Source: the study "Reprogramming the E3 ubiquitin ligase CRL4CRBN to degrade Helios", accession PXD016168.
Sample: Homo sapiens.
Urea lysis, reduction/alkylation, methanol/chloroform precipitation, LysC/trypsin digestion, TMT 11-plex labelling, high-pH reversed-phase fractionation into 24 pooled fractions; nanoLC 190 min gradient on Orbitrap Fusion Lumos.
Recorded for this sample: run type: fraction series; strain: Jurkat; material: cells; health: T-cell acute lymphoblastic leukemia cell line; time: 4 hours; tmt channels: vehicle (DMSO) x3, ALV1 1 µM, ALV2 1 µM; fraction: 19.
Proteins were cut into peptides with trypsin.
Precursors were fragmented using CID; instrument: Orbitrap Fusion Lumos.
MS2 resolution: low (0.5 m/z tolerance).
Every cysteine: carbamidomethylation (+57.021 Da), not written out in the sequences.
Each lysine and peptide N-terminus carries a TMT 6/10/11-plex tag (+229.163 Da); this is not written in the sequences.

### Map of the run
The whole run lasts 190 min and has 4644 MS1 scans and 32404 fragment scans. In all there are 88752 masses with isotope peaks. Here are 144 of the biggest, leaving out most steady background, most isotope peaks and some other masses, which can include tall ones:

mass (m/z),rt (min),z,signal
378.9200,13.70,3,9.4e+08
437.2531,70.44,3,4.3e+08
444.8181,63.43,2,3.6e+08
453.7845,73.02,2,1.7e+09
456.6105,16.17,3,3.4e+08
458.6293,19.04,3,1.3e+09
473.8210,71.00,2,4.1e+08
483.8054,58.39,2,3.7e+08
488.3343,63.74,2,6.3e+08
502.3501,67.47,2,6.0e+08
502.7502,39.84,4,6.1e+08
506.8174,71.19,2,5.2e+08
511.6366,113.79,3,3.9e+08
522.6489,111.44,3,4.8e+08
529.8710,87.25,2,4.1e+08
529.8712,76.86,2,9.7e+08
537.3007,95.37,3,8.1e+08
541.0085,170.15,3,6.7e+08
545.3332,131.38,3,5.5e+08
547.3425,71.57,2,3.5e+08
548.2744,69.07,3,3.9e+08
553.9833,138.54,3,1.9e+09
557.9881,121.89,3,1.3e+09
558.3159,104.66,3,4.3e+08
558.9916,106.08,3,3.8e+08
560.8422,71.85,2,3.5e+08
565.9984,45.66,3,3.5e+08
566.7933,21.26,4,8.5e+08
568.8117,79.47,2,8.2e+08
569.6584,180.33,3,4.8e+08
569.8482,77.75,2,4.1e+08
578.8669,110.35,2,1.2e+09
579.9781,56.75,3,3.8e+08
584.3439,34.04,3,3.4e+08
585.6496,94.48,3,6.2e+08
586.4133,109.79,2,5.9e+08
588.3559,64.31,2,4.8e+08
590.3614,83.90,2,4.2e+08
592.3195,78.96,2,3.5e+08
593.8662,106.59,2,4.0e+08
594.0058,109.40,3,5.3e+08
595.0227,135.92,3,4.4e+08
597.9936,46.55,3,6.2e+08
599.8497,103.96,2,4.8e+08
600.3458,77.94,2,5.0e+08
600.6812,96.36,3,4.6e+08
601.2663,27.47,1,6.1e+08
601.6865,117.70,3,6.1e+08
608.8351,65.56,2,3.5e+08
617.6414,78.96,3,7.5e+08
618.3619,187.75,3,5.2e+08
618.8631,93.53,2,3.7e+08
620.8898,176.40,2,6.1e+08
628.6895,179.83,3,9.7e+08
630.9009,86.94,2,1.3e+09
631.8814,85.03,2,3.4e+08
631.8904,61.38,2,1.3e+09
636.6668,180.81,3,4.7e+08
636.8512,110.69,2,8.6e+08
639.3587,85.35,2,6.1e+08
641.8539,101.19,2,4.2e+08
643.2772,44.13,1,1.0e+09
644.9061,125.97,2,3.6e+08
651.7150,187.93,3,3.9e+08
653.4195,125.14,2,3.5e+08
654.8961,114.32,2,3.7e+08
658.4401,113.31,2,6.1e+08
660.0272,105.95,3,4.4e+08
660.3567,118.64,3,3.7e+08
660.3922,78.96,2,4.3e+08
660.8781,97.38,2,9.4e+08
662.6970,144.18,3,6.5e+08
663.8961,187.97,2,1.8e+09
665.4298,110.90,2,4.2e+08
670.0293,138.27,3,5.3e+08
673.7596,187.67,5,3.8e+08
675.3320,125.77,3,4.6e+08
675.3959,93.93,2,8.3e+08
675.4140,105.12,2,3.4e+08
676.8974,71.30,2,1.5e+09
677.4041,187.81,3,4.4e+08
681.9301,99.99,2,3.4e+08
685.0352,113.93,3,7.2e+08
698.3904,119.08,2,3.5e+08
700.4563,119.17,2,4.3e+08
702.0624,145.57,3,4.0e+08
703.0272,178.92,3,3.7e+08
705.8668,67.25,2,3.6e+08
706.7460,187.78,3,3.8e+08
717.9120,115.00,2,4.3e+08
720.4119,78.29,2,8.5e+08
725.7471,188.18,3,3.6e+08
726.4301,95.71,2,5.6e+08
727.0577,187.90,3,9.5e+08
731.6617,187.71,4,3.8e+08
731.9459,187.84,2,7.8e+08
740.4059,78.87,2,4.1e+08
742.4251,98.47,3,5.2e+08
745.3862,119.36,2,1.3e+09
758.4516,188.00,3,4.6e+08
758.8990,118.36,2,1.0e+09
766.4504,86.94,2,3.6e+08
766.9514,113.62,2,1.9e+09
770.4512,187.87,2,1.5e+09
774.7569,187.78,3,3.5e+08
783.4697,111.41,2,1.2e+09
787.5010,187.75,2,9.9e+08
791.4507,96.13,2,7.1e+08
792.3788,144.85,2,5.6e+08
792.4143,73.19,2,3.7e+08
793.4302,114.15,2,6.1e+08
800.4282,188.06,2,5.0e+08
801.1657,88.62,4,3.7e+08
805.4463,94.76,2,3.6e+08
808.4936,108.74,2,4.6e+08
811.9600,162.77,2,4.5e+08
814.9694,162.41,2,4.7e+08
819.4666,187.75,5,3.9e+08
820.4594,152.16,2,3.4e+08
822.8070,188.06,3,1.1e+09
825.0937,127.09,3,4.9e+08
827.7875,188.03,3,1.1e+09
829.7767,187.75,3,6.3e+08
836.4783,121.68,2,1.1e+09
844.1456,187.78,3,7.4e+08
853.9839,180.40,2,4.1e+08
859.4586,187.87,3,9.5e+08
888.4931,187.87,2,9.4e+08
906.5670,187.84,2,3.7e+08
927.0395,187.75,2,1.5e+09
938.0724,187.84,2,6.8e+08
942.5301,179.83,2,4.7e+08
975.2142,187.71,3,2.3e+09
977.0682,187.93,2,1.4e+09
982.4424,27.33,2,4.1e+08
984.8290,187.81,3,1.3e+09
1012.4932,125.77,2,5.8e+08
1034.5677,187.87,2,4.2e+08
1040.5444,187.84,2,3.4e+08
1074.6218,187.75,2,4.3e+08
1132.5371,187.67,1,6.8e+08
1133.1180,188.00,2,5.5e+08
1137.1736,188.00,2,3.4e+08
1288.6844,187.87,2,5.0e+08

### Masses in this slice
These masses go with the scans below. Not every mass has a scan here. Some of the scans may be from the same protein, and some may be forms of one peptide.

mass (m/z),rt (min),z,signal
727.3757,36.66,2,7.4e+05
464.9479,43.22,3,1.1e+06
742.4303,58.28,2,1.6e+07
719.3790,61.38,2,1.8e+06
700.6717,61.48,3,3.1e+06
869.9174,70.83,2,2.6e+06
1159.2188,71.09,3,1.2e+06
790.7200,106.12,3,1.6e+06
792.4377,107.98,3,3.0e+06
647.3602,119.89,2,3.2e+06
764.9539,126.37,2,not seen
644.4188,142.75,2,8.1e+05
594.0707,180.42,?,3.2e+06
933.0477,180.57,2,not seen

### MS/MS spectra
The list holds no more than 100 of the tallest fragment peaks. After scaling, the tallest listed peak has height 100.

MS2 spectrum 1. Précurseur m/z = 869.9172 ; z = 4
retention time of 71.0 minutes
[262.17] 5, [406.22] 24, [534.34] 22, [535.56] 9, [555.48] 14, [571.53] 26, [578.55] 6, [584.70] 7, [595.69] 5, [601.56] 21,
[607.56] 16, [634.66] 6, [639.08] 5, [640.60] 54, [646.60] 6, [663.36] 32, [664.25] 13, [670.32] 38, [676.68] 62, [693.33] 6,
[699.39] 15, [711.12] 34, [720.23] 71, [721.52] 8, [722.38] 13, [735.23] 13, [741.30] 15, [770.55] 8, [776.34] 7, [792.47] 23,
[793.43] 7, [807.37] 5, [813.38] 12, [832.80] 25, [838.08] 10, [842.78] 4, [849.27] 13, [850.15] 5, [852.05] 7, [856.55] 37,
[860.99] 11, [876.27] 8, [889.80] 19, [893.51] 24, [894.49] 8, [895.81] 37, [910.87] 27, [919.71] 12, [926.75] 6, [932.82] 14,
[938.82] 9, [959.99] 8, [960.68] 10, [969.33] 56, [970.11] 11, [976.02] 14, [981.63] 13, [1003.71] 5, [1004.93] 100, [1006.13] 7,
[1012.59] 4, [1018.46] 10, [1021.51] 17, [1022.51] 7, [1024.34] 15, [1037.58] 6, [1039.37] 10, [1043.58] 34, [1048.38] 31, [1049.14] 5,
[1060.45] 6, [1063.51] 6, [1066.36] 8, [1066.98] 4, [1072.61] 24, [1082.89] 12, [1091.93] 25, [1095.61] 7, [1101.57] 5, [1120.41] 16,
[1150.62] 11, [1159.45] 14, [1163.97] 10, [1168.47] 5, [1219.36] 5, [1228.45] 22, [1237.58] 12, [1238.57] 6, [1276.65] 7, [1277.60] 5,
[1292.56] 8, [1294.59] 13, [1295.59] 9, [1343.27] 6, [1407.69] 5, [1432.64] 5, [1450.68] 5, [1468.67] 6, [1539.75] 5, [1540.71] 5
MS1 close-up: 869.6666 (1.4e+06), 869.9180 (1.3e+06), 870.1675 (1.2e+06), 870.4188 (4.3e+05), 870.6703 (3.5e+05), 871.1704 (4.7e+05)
Explained peaks:
* 262.17 = y2
* 406.22 = y4
* 534.34 = y5
* 571.53 = b9^2
* 663.36 = y6
* 664.25 = y6 13C
* 676.68 = b11^2
* 720.23 = b12^2
* 721.52 = b5
* 770.55 = y15^2
* 792.47 = y7
* 793.43 = y7 13C
* 893.51 = y8
* 894.49 = y8 13C
* 960.68 = b17-18^2
* 969.33 = b17^2
* 1004.93 = b18^2
* 1021.51 = y9
* 1022.51 = y9 13C
* 1048.38 = b19^2
* 1063.51 = y21^2
* 1120.41 = y22^2 or b21^2
* 1150.62 = y10
* 1237.58 = y11
* 1276.65 = y12-18
* 1294.59 = y12
* 1295.59 = y12 13C
* 1343.27 = b25^2
* 1407.69 = b26^2
* 1450.68 = y14-18
* 1468.67 = y14
* 1539.75 = y15
* 1540.71 = y15 13C
What it could be:
1) AAFTTPDHAPLSPQ(+0.98)SSVASSGSEQTEEQGSSR (prob. 65%)
2) AAFTTPDHAPLSPQSSVASSGSEQTEEQGSSR via the M+1 peak (prob. 25%)
Either deamidation, or the instrument picked a heavier isotope.
From: Protein Smaug homolog 2 (SAMD4B, Q5PRF9)

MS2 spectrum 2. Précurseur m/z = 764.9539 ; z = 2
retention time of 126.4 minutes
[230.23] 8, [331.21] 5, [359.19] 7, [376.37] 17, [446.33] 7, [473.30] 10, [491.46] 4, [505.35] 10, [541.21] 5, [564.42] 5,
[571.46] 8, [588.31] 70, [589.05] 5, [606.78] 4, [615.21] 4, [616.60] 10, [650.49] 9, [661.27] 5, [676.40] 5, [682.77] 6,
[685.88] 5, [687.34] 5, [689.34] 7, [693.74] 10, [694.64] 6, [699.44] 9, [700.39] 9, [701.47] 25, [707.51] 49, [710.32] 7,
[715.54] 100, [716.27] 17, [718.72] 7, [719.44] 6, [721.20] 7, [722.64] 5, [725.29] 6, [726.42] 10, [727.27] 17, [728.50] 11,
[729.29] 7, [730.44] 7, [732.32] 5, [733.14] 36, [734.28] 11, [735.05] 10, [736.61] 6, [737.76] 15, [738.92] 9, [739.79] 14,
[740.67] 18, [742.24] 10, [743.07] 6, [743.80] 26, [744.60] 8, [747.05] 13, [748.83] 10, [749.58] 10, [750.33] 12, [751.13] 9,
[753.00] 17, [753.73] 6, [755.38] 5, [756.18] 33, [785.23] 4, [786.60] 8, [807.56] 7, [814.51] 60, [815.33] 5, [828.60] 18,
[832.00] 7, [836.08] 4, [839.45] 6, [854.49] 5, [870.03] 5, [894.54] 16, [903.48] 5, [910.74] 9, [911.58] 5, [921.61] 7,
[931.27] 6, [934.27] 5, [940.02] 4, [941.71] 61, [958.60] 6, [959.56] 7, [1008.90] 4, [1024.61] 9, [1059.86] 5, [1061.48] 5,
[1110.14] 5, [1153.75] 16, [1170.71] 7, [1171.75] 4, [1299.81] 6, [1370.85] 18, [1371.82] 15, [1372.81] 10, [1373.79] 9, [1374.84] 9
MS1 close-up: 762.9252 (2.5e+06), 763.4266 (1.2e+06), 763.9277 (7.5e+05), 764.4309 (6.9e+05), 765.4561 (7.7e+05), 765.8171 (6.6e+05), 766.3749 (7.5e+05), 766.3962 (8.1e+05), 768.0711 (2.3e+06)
Explained peaks:
* 331.21 = a1
* 359.19 = b1
* 376.37 = y1
* 473.30 = b2
* 505.35 = y2
* 571.46 = b3-17
* 588.31 = b3
* 701.47 = b4
* 715.54 = y4
* 756.18 = precursor-18^2
* 814.51 = b5
* 815.33 = b5 13C
* 828.60 = y5
* 894.54 = b6-17
* 911.58 = b6
* 941.71 = y6
* 1024.61 = b7
* 1153.75 = b8
* 1170.71 = y8
* 1171.75 = y8 13C
What it could be:
1) ENDLLPLEK (prob. 99%)
From: Splicing factor, suppressor of white-apricot homolog (SFSWAP, Q12872)

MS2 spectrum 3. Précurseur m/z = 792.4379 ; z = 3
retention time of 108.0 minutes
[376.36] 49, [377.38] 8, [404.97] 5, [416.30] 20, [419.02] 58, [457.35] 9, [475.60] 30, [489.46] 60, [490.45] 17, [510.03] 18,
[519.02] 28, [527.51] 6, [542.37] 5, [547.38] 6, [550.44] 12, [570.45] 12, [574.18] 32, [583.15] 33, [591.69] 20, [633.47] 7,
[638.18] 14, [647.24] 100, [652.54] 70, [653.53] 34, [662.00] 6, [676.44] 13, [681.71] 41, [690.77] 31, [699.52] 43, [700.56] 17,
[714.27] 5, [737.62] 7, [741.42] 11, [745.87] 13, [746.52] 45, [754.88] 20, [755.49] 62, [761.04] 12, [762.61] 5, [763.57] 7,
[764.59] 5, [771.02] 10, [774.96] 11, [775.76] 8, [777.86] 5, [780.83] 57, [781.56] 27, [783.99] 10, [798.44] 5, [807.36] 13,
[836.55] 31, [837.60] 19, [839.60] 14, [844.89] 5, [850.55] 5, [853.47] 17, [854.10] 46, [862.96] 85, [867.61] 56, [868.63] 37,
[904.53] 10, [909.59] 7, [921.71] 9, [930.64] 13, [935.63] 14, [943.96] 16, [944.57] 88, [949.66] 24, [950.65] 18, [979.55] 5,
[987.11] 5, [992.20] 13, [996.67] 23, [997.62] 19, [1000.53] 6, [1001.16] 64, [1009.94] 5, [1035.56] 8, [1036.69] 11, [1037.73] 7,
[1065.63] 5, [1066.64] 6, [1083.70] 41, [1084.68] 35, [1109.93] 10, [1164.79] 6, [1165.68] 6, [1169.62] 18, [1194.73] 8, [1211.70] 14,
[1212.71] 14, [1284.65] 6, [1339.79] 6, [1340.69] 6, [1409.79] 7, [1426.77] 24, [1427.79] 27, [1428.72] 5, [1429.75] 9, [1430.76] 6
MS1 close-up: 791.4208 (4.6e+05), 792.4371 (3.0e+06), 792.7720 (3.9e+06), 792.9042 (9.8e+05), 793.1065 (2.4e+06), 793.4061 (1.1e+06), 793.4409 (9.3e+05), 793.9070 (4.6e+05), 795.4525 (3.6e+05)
Explained peaks:
* 376.36 = y1
* 377.38 = y1 13C
* 419.02 = b5^2
* 457.35 = b2
* 475.60 = b6^2
* 489.46 = y2
* 490.45 = y2 13C
* 519.02 = b7^2
* 570.45 = b3
* 583.15 = b8^2
* 638.18 = b9-18^2
* 647.24 = b9^2
* 652.54 = y3
* 653.53 = y3 13C
* 690.77 = b10^2
* 699.52 = b4
* 700.56 = b4 13C
* 754.88 = b11^2
* 762.61 = y4-18
* 763.57 = y4-17
* 798.44 = b12^2
* 836.55 = b5
* 837.60 = b5 13C
* 850.55 = y5-17
* 867.61 = y5
* 868.63 = y5 13C
* 943.96 = b14^2
* 949.66 = b6
* 950.65 = b6 13C
* 979.55 = y6-17
* 996.67 = y6
* 1036.69 = b7
* 1037.73 = b7 13C
* 1065.63 = y7-18
* 1066.64 = y7-17
* 1083.70 = y7
* 1084.68 = y7 13C
* 1164.79 = b8
* 1194.73 = y8-17
* 1211.70 = y8
* 1339.79 = y9
* 1409.79 = y10-17
* 1426.77 = y10
What it could be:
1) QVLEHLSQQSESQYLK (prob. 99%)
From: E3 ubiquitin-protein ligase HACE1 (HACE1, Q8IYU2)

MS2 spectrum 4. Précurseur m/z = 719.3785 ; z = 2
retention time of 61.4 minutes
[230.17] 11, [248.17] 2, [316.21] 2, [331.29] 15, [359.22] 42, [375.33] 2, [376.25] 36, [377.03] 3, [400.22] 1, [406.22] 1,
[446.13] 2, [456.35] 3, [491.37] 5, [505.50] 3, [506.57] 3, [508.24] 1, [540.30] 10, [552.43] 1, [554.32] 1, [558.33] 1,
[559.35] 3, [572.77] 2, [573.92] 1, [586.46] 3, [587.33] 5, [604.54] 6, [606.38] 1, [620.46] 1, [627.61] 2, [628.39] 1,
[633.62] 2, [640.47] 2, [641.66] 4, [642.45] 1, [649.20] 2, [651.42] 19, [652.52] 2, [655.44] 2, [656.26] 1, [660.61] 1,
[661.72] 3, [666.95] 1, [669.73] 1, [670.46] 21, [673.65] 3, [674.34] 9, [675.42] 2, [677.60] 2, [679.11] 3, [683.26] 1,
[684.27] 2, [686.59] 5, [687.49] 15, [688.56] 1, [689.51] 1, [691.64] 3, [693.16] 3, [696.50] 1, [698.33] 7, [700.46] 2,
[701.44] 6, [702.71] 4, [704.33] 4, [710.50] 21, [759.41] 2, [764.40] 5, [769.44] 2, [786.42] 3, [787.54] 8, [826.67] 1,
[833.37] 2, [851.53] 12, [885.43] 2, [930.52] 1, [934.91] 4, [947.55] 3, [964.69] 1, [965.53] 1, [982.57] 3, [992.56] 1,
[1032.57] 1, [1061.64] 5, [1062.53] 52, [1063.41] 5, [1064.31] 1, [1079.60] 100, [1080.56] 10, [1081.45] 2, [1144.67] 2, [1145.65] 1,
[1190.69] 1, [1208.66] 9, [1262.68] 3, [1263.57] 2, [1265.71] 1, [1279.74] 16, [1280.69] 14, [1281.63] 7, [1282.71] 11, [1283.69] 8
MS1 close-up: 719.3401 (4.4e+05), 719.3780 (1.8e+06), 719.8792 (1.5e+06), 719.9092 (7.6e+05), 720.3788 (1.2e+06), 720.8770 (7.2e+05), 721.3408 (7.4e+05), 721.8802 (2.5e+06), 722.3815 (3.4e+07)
Explained peaks:
* 331.29 = a1
* 359.22 = b1
* 376.25 = y1
* 456.35 = b2
* 491.37 = y2
* 540.30 = y7^2
* 559.35 = a3
* 587.33 = b3
* 651.42 = y3
* 652.52 = y3 13C
* 674.34 = b4
* 675.42 = b4 13C
* 710.50 = precursor-18^2
* 764.40 = y4
* 787.54 = b5
* 851.53 = y5
* 947.55 = b6
* 982.57 = y6
* 1061.64 = y7-18
* 1062.53 = b7
* 1063.41 = b7 13C
* 1079.60 = y7
* 1080.56 = y7 13C
What it could be:
1) EPMSICDK (prob. 99%)
From: E3 ubiquitin-protein ligase SHPRH (SHPRH, Q149N8)

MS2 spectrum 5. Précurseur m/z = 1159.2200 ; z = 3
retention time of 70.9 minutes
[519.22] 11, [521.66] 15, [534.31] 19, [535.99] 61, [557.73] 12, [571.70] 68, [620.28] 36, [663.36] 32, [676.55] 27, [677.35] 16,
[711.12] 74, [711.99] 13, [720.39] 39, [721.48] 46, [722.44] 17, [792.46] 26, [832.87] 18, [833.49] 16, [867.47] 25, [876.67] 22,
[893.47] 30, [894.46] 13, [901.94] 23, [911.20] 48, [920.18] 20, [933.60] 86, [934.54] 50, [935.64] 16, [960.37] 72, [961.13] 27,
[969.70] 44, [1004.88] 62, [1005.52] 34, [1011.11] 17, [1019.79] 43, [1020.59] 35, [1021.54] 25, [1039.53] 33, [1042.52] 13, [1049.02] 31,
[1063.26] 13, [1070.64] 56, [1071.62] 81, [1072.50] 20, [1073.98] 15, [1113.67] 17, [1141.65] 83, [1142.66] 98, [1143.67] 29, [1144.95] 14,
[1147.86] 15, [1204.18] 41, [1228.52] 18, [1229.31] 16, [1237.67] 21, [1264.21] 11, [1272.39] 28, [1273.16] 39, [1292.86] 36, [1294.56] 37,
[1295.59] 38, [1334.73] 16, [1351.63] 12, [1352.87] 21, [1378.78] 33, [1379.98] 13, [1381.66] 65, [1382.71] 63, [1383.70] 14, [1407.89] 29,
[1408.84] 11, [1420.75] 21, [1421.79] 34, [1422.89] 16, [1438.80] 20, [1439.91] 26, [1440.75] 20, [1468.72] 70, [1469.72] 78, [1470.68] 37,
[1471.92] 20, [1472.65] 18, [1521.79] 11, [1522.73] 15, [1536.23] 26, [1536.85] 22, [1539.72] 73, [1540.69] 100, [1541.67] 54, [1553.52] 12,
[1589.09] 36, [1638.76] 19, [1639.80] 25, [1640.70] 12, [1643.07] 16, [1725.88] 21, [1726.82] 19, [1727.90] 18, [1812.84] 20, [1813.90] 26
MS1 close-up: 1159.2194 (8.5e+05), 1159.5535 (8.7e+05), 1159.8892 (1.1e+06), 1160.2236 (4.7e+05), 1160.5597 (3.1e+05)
Explained peaks:
* 534.31 = y5
* 535.99 = b8^2
* 663.36 = y6
* 676.55 = b11^2
* 721.48 = b5
* 722.44 = b5 13C
* 792.46 = y7
* 893.47 = y8
* 894.46 = y8 13C
* 933.60 = b7
* 934.54 = b7 13C
* 1004.88 = b18^2
* 1019.79 = y20^2
* 1021.54 = y9
* 1063.26 = y21^2
* 1070.64 = b8
* 1113.67 = a9
* 1141.65 = b9
* 1237.67 = y11
* 1272.39 = y25^2
* 1294.56 = y12
* 1295.59 = y12 13C
* 1381.66 = y13
* 1382.71 = y13 13C
* 1438.80 = b12
* 1468.72 = y14
* 1469.72 = y14 13C
* 1522.73 = y15-17
* 1539.72 = y15
* 1638.76 = y16
* 1725.88 = y17
* 1726.82 = y17 13C
* 1812.84 = y18
* 1813.90 = y18 13C
What it could be:
1) AAFTTPDHAPLSPQSSVASSGSEQTEEQGSSR (prob. 99%)
From: Protein Smaug homolog 2 (SAMD4B, Q5PRF9)

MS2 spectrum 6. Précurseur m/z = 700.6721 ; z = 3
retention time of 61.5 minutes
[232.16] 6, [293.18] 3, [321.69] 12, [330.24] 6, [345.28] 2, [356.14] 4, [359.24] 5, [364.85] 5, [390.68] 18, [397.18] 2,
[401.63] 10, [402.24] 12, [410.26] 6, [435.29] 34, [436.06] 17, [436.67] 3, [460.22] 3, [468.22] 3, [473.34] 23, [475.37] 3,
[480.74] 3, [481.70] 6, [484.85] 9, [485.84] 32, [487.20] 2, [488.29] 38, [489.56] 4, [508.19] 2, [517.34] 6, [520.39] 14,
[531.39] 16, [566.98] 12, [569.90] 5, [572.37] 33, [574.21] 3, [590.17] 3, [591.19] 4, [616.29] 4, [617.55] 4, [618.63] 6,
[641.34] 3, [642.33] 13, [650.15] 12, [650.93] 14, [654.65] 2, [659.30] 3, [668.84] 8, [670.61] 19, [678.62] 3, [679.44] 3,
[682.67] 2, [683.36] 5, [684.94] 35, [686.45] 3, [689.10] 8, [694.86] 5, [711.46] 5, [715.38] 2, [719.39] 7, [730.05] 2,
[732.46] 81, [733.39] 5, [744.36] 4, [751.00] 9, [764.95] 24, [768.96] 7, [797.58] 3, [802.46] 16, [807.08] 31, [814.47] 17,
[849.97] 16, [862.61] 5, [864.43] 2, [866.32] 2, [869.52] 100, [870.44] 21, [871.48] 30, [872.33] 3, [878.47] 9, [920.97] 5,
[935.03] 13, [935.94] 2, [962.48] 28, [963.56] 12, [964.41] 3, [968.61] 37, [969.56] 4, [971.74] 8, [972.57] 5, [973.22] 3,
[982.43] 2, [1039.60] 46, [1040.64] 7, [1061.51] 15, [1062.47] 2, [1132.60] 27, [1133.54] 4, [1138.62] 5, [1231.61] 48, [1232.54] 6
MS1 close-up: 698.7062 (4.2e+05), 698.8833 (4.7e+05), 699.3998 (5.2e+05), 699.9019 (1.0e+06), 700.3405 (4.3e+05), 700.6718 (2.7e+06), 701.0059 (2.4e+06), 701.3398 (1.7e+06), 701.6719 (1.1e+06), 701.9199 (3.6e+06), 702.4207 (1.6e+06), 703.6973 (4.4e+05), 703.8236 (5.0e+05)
Explained peaks:
* 232.16 = y2
* 321.69 = b4^2
* 345.28 = y3
* 359.24 = b1
* 402.24 = y4
* 435.29 = y8^2
* 473.34 = y5
* 484.85 = y9^2
* 488.29 = b2
* 520.39 = y10^2
* 531.39 = b7^2
* 566.98 = b8^2
* 569.90 = y11^2
* 572.37 = y6
* 642.33 = b4
* 650.15 = y12^2
* 684.94 = b10^2
* 715.38 = y7-17
* 730.05 = y13^2
* 732.46 = y7
* 733.39 = y7 13C
* 764.95 = b11^2
* 802.46 = b5
* 807.08 = y15^2
* 814.47 = b12^2
* 849.97 = b13^2
* 869.52 = y8
* 870.44 = y8 13C
* 871.48 = y16^2
* 878.47 = b14^2
* 935.03 = b15^2
* 962.48 = b6
* 968.61 = y9
* 969.56 = y9 13C
* 1039.60 = y10
* 1040.64 = y10 13C
* 1061.51 = b7
* 1062.47 = b7 13C
* 1132.60 = b8
* 1133.54 = b8 13C
* 1138.62 = y11
* 1231.61 = b9
* 1232.54 = b9 13C
What it could be:
1) EEPGCCVAVHCVAGLGR (prob. 99%)
From: Protein tyrosine phosphatase type IVA 2 (PTP4A2, Q12974)

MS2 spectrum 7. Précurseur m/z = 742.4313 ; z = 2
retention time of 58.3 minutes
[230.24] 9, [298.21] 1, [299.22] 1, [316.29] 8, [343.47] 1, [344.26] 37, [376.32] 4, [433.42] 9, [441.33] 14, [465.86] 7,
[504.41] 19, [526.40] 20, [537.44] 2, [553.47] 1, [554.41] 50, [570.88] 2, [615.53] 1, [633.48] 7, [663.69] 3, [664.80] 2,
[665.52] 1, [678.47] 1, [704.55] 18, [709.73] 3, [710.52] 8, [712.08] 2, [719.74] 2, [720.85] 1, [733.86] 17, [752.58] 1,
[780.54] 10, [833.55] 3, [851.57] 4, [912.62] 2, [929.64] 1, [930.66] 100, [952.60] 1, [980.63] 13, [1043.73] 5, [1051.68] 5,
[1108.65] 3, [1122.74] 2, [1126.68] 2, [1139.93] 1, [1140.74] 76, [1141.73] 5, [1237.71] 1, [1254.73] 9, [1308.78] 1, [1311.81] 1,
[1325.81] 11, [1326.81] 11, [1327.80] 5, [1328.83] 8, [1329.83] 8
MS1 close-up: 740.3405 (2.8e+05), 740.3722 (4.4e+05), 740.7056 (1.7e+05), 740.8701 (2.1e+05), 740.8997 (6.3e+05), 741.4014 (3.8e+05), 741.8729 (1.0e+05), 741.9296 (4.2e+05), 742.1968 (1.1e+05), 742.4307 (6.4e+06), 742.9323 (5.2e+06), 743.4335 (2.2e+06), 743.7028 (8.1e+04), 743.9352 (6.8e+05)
Explained peaks:
* 316.29 = a1
* 344.26 = b1
* 376.32 = y1
* 433.42 = y2
* 441.33 = b2
* 465.86 = y7^2
* 504.41 = y3
* 526.40 = a3
* 537.44 = b3-17
* 554.41 = b3
* 704.55 = y5
* 733.86 = precursor-18^2
* 780.54 = b5
* 851.57 = b6
* 912.62 = y7-18
* 930.66 = y7
* 980.63 = b7
* 1043.73 = y8
* 1051.68 = b8
* 1108.65 = b9
* 1122.74 = y9-18
* 1140.74 = y9
* 1141.73 = y9 13C
What it could be:
1) NPLPEAEAGK (prob. 99%)
From: Splicing factor, suppressor of white-apricot homolog (SFSWAP, Q12872)

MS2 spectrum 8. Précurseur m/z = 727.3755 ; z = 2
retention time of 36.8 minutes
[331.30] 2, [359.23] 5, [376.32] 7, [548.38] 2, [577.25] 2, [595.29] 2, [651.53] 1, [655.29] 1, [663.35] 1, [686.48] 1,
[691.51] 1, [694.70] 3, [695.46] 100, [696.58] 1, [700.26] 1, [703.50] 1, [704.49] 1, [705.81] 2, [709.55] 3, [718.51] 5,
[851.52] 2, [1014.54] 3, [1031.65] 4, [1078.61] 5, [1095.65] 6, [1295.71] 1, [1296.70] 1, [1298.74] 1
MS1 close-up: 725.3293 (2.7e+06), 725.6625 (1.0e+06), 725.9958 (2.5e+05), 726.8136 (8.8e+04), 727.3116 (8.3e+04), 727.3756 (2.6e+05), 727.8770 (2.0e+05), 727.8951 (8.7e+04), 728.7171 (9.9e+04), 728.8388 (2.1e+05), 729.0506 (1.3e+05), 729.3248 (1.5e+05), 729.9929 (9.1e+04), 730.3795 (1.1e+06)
Against scan 4, this peptide measures about 15.99 Da heavier. Recurring here: scan 4's y1. Shifted by that mass, divided by the ion's charge: that scan's y7 to 1095.65, y7^2 to 548.38.
Explained peaks:
* 331.30 = a1
* 376.32 = y1
* 548.38 = y7^2
* 718.51 = precursor-18^2
* 1095.65 = y7
What it could be:
1) EPM(+15.99)SICDK (prob. 95%)
From: E3 ubiquitin-protein ligase SHPRH (SHPRH, Q149N8)

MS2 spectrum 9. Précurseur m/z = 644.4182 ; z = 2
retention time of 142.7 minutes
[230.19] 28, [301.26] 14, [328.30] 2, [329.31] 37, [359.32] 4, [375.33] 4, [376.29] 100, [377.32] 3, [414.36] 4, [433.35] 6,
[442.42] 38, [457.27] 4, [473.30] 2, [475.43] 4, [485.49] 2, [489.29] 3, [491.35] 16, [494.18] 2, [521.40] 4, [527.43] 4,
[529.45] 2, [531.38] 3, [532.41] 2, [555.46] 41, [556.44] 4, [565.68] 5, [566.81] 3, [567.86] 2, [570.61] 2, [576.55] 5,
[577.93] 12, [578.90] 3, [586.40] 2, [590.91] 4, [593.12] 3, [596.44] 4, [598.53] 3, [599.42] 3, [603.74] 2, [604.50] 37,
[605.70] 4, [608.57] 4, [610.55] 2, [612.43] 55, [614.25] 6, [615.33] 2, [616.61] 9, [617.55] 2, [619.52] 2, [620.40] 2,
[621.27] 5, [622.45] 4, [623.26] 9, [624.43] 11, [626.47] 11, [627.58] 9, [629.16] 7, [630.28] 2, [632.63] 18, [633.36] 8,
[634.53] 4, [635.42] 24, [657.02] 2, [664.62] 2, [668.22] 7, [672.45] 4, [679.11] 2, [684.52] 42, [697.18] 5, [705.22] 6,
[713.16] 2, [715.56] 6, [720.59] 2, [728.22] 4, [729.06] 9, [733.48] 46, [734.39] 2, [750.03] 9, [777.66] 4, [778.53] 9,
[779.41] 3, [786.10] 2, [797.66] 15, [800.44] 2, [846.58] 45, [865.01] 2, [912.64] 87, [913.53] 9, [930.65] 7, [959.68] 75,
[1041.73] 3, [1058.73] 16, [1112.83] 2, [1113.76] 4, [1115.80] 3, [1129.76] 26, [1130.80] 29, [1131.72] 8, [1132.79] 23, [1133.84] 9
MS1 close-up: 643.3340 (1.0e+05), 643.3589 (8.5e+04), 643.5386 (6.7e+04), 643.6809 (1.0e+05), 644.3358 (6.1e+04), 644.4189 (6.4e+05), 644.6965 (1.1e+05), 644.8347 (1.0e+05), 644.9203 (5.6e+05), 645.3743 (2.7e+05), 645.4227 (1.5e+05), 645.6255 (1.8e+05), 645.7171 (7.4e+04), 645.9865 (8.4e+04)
Explained peaks:
* 301.26 = a1
* 329.31 = b1
* 359.32 = y1-17
* 376.29 = y1
* 377.32 = y1 13C
* 414.36 = a2
* 442.42 = b2
* 491.35 = y2
* 527.43 = a3
* 555.46 = b3
* 556.44 = b3 13C
* 586.40 = y3-18
* 604.50 = y3
* 605.70 = y3 13C
* 635.42 = precursor-18^2
* 684.52 = b4
* 715.56 = y4-18
* 733.48 = y4
* 734.39 = y4 13C
* 797.66 = b5
* 846.58 = y5
* 912.64 = b6
* 913.53 = b6 13C
* 959.68 = y6
What it could be:
1) VLIELDK (prob. 99%)
From: Rho-related GTP-binding protein RhoU (RHOU, Q7L0Q8)

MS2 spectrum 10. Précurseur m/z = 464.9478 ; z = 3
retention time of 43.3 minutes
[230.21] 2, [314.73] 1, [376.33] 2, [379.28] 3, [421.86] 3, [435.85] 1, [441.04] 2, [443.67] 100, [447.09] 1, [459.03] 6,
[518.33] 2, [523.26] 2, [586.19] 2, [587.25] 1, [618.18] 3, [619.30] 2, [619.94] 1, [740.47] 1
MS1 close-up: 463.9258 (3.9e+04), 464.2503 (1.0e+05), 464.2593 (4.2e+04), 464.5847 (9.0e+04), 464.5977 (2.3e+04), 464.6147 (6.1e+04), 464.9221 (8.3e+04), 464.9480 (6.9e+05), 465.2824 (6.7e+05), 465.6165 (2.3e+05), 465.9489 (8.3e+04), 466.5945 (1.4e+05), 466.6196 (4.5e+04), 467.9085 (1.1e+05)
Explained peaks:
* 379.28 = b4^2
* 459.03 = precursor-18^3
* 523.26 = y2
What it could be:
1) RLEELM(+15.99)K (prob. 60%)
2) RIEEIM(+15.99)K (prob. 25%)
The I/L forms fit the peaks equally well.
From: Splicing factor, suppressor of white-apricot homolog (SFSWAP, Q12872) (or a close relative)

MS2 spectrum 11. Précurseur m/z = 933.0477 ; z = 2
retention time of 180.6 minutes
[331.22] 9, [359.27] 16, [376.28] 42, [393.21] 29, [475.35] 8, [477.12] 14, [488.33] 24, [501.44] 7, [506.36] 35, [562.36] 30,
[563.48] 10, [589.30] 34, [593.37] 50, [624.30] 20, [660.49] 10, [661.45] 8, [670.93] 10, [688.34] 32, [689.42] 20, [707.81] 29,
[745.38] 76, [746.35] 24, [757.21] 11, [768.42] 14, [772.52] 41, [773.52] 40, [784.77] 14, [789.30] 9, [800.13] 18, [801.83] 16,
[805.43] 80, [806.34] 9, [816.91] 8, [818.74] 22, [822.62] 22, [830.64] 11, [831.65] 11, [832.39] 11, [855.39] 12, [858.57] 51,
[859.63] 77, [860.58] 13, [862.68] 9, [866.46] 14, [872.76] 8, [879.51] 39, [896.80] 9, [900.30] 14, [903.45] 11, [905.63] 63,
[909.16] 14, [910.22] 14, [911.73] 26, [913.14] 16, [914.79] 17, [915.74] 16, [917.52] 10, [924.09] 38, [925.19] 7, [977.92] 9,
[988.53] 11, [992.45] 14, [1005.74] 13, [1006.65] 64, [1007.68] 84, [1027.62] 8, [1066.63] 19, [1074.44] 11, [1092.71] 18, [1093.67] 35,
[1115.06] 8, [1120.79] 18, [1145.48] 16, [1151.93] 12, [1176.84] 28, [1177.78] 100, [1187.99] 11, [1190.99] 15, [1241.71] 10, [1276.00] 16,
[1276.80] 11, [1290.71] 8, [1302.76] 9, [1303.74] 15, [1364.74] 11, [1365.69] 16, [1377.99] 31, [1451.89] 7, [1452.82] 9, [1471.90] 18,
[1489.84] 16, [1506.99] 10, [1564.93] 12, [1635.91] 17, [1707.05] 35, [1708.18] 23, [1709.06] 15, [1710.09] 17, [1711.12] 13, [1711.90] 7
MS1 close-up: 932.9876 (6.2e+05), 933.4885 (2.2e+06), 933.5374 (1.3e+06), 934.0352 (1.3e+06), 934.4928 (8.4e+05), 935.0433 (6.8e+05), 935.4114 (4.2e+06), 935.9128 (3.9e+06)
Explained peaks:
* 331.22 = a1
* 359.27 = b1 or y1-17
* 376.28 = y1
* 475.35 = y2
* 488.33 = b2
* 562.36 = y3
* 563.48 = y3 13C
* 589.30 = b3
* 688.34 = b4
* 745.38 = b5
* 746.35 = b5 13C
* 772.52 = y5
* 858.57 = b6
* 859.63 = y6
* 860.58 = y6 13C
* 1006.65 = y7
* 1092.71 = b8
* 1176.84 = y9
* 1302.76 = b10
What it could be:
1) EETVGIFSPLSVK via the M+1 peak (prob. 99%)
From: E3 ubiquitin-protein ligase SHPRH (SHPRH, Q149N8)

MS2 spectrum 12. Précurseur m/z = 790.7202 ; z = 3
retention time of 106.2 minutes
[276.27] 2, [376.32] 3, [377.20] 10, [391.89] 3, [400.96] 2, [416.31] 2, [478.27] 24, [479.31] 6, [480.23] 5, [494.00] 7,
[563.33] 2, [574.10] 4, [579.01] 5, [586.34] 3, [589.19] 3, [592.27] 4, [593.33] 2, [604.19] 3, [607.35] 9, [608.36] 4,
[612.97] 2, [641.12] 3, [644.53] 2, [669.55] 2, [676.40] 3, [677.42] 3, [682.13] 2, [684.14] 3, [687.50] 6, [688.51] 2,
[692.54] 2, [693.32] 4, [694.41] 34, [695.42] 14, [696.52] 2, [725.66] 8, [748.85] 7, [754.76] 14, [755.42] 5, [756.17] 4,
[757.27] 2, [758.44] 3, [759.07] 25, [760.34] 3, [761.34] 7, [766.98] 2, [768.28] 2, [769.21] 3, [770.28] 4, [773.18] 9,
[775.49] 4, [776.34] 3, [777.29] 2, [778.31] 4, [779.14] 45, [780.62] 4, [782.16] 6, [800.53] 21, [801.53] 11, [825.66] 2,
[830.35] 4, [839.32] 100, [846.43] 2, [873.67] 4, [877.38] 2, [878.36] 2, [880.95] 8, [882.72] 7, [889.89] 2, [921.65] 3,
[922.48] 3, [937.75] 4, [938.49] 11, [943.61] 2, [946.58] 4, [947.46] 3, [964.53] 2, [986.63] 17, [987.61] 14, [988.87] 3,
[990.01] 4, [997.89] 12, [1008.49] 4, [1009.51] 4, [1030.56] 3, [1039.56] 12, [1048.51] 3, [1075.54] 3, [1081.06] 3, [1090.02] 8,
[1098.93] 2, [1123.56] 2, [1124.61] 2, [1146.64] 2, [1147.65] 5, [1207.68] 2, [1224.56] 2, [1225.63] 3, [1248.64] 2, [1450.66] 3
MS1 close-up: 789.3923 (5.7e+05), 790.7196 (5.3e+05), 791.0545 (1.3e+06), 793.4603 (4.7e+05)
Explained peaks:
* 276.27 = y2
* 377.20 = y3
* 478.27 = y4
* 479.31 = y4 13C
* 586.34 = b3
* 607.35 = y5
* 608.36 = y5 13C
* 612.97 = y11^2
* 676.40 = y6-18
* 687.50 = b4
* 688.51 = b4 13C
* 694.41 = y6
* 695.42 = y6 13C
* 725.66 = b10^2
* 775.49 = y7-18
* 800.53 = b5
* 801.53 = b5 13C
* 839.32 = b12^2
* 921.65 = y8
* 986.63 = b6
* 987.61 = b6 13C
* 1008.49 = y9
* 1123.56 = y10
* 1146.64 = b7
* 1224.56 = y11
What it could be:
1) EVQTLWCTDSQVSETTTR (prob. 99%)
From: FIGNL1-interacting regulator of recombination and mitosis (FIRRM, Q9NSG2)

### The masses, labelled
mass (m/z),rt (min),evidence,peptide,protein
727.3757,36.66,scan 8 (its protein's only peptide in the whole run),EPM(+15.99)SICDK,SHPRH (rests on one peptide)
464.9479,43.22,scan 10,RLEELM(+15.99)K (I or L uncertain),SFSWAP (or a close relative)
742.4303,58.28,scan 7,NPLPEAEAGK,SFSWAP
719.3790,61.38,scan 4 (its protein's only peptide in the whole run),EPMSICDK,SHPRH (rests on one peptide)
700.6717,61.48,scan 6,EEPGCCVAVHCVAGLGR,PTP4A2
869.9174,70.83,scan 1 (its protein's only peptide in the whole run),AAFTTPDHAPLSPQ(+0.98)SSVASSGSEQTEEQGSSR (uncertain),SAMD4B (rests on one peptide)
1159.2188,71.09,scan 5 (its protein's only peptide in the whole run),AAFTTPDHAPLSPQSSVASSGSEQTEEQGSSR,SAMD4B (rests on one peptide)
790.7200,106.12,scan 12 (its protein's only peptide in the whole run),EVQTLWCTDSQVSETTTR,FIRRM (rests on one peptide)
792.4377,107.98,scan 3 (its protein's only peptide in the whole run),QVLEHLSQQSESQYLK,HACE1 (rests on one peptide)
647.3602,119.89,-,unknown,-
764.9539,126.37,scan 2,ENDLLPLEK,SFSWAP
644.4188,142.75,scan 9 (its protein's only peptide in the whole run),VLIELDK,RHOU (rests on one peptide)
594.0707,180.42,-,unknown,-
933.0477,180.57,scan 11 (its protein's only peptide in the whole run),EETVGIFSPLSVK via the M+1 peak,SHPRH (rests on one peptide)

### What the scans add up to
- Scans 2, 7 and 10: 3 peptides of Splicing factor, suppressor of white-apricot homolog (SFSWAP, Q12872). These scans cover residues 309-315, 587-595 and 696-705 of its 951 residues. 1 of the peptides could also come from a close relative.
- Scans 4, 8 and 11: 2 peptides of E3 ubiquitin-protein ligase SHPRH (SHPRH, Q149N8). These scans cover residues 86-98 and 166-173 of its 1683 residues.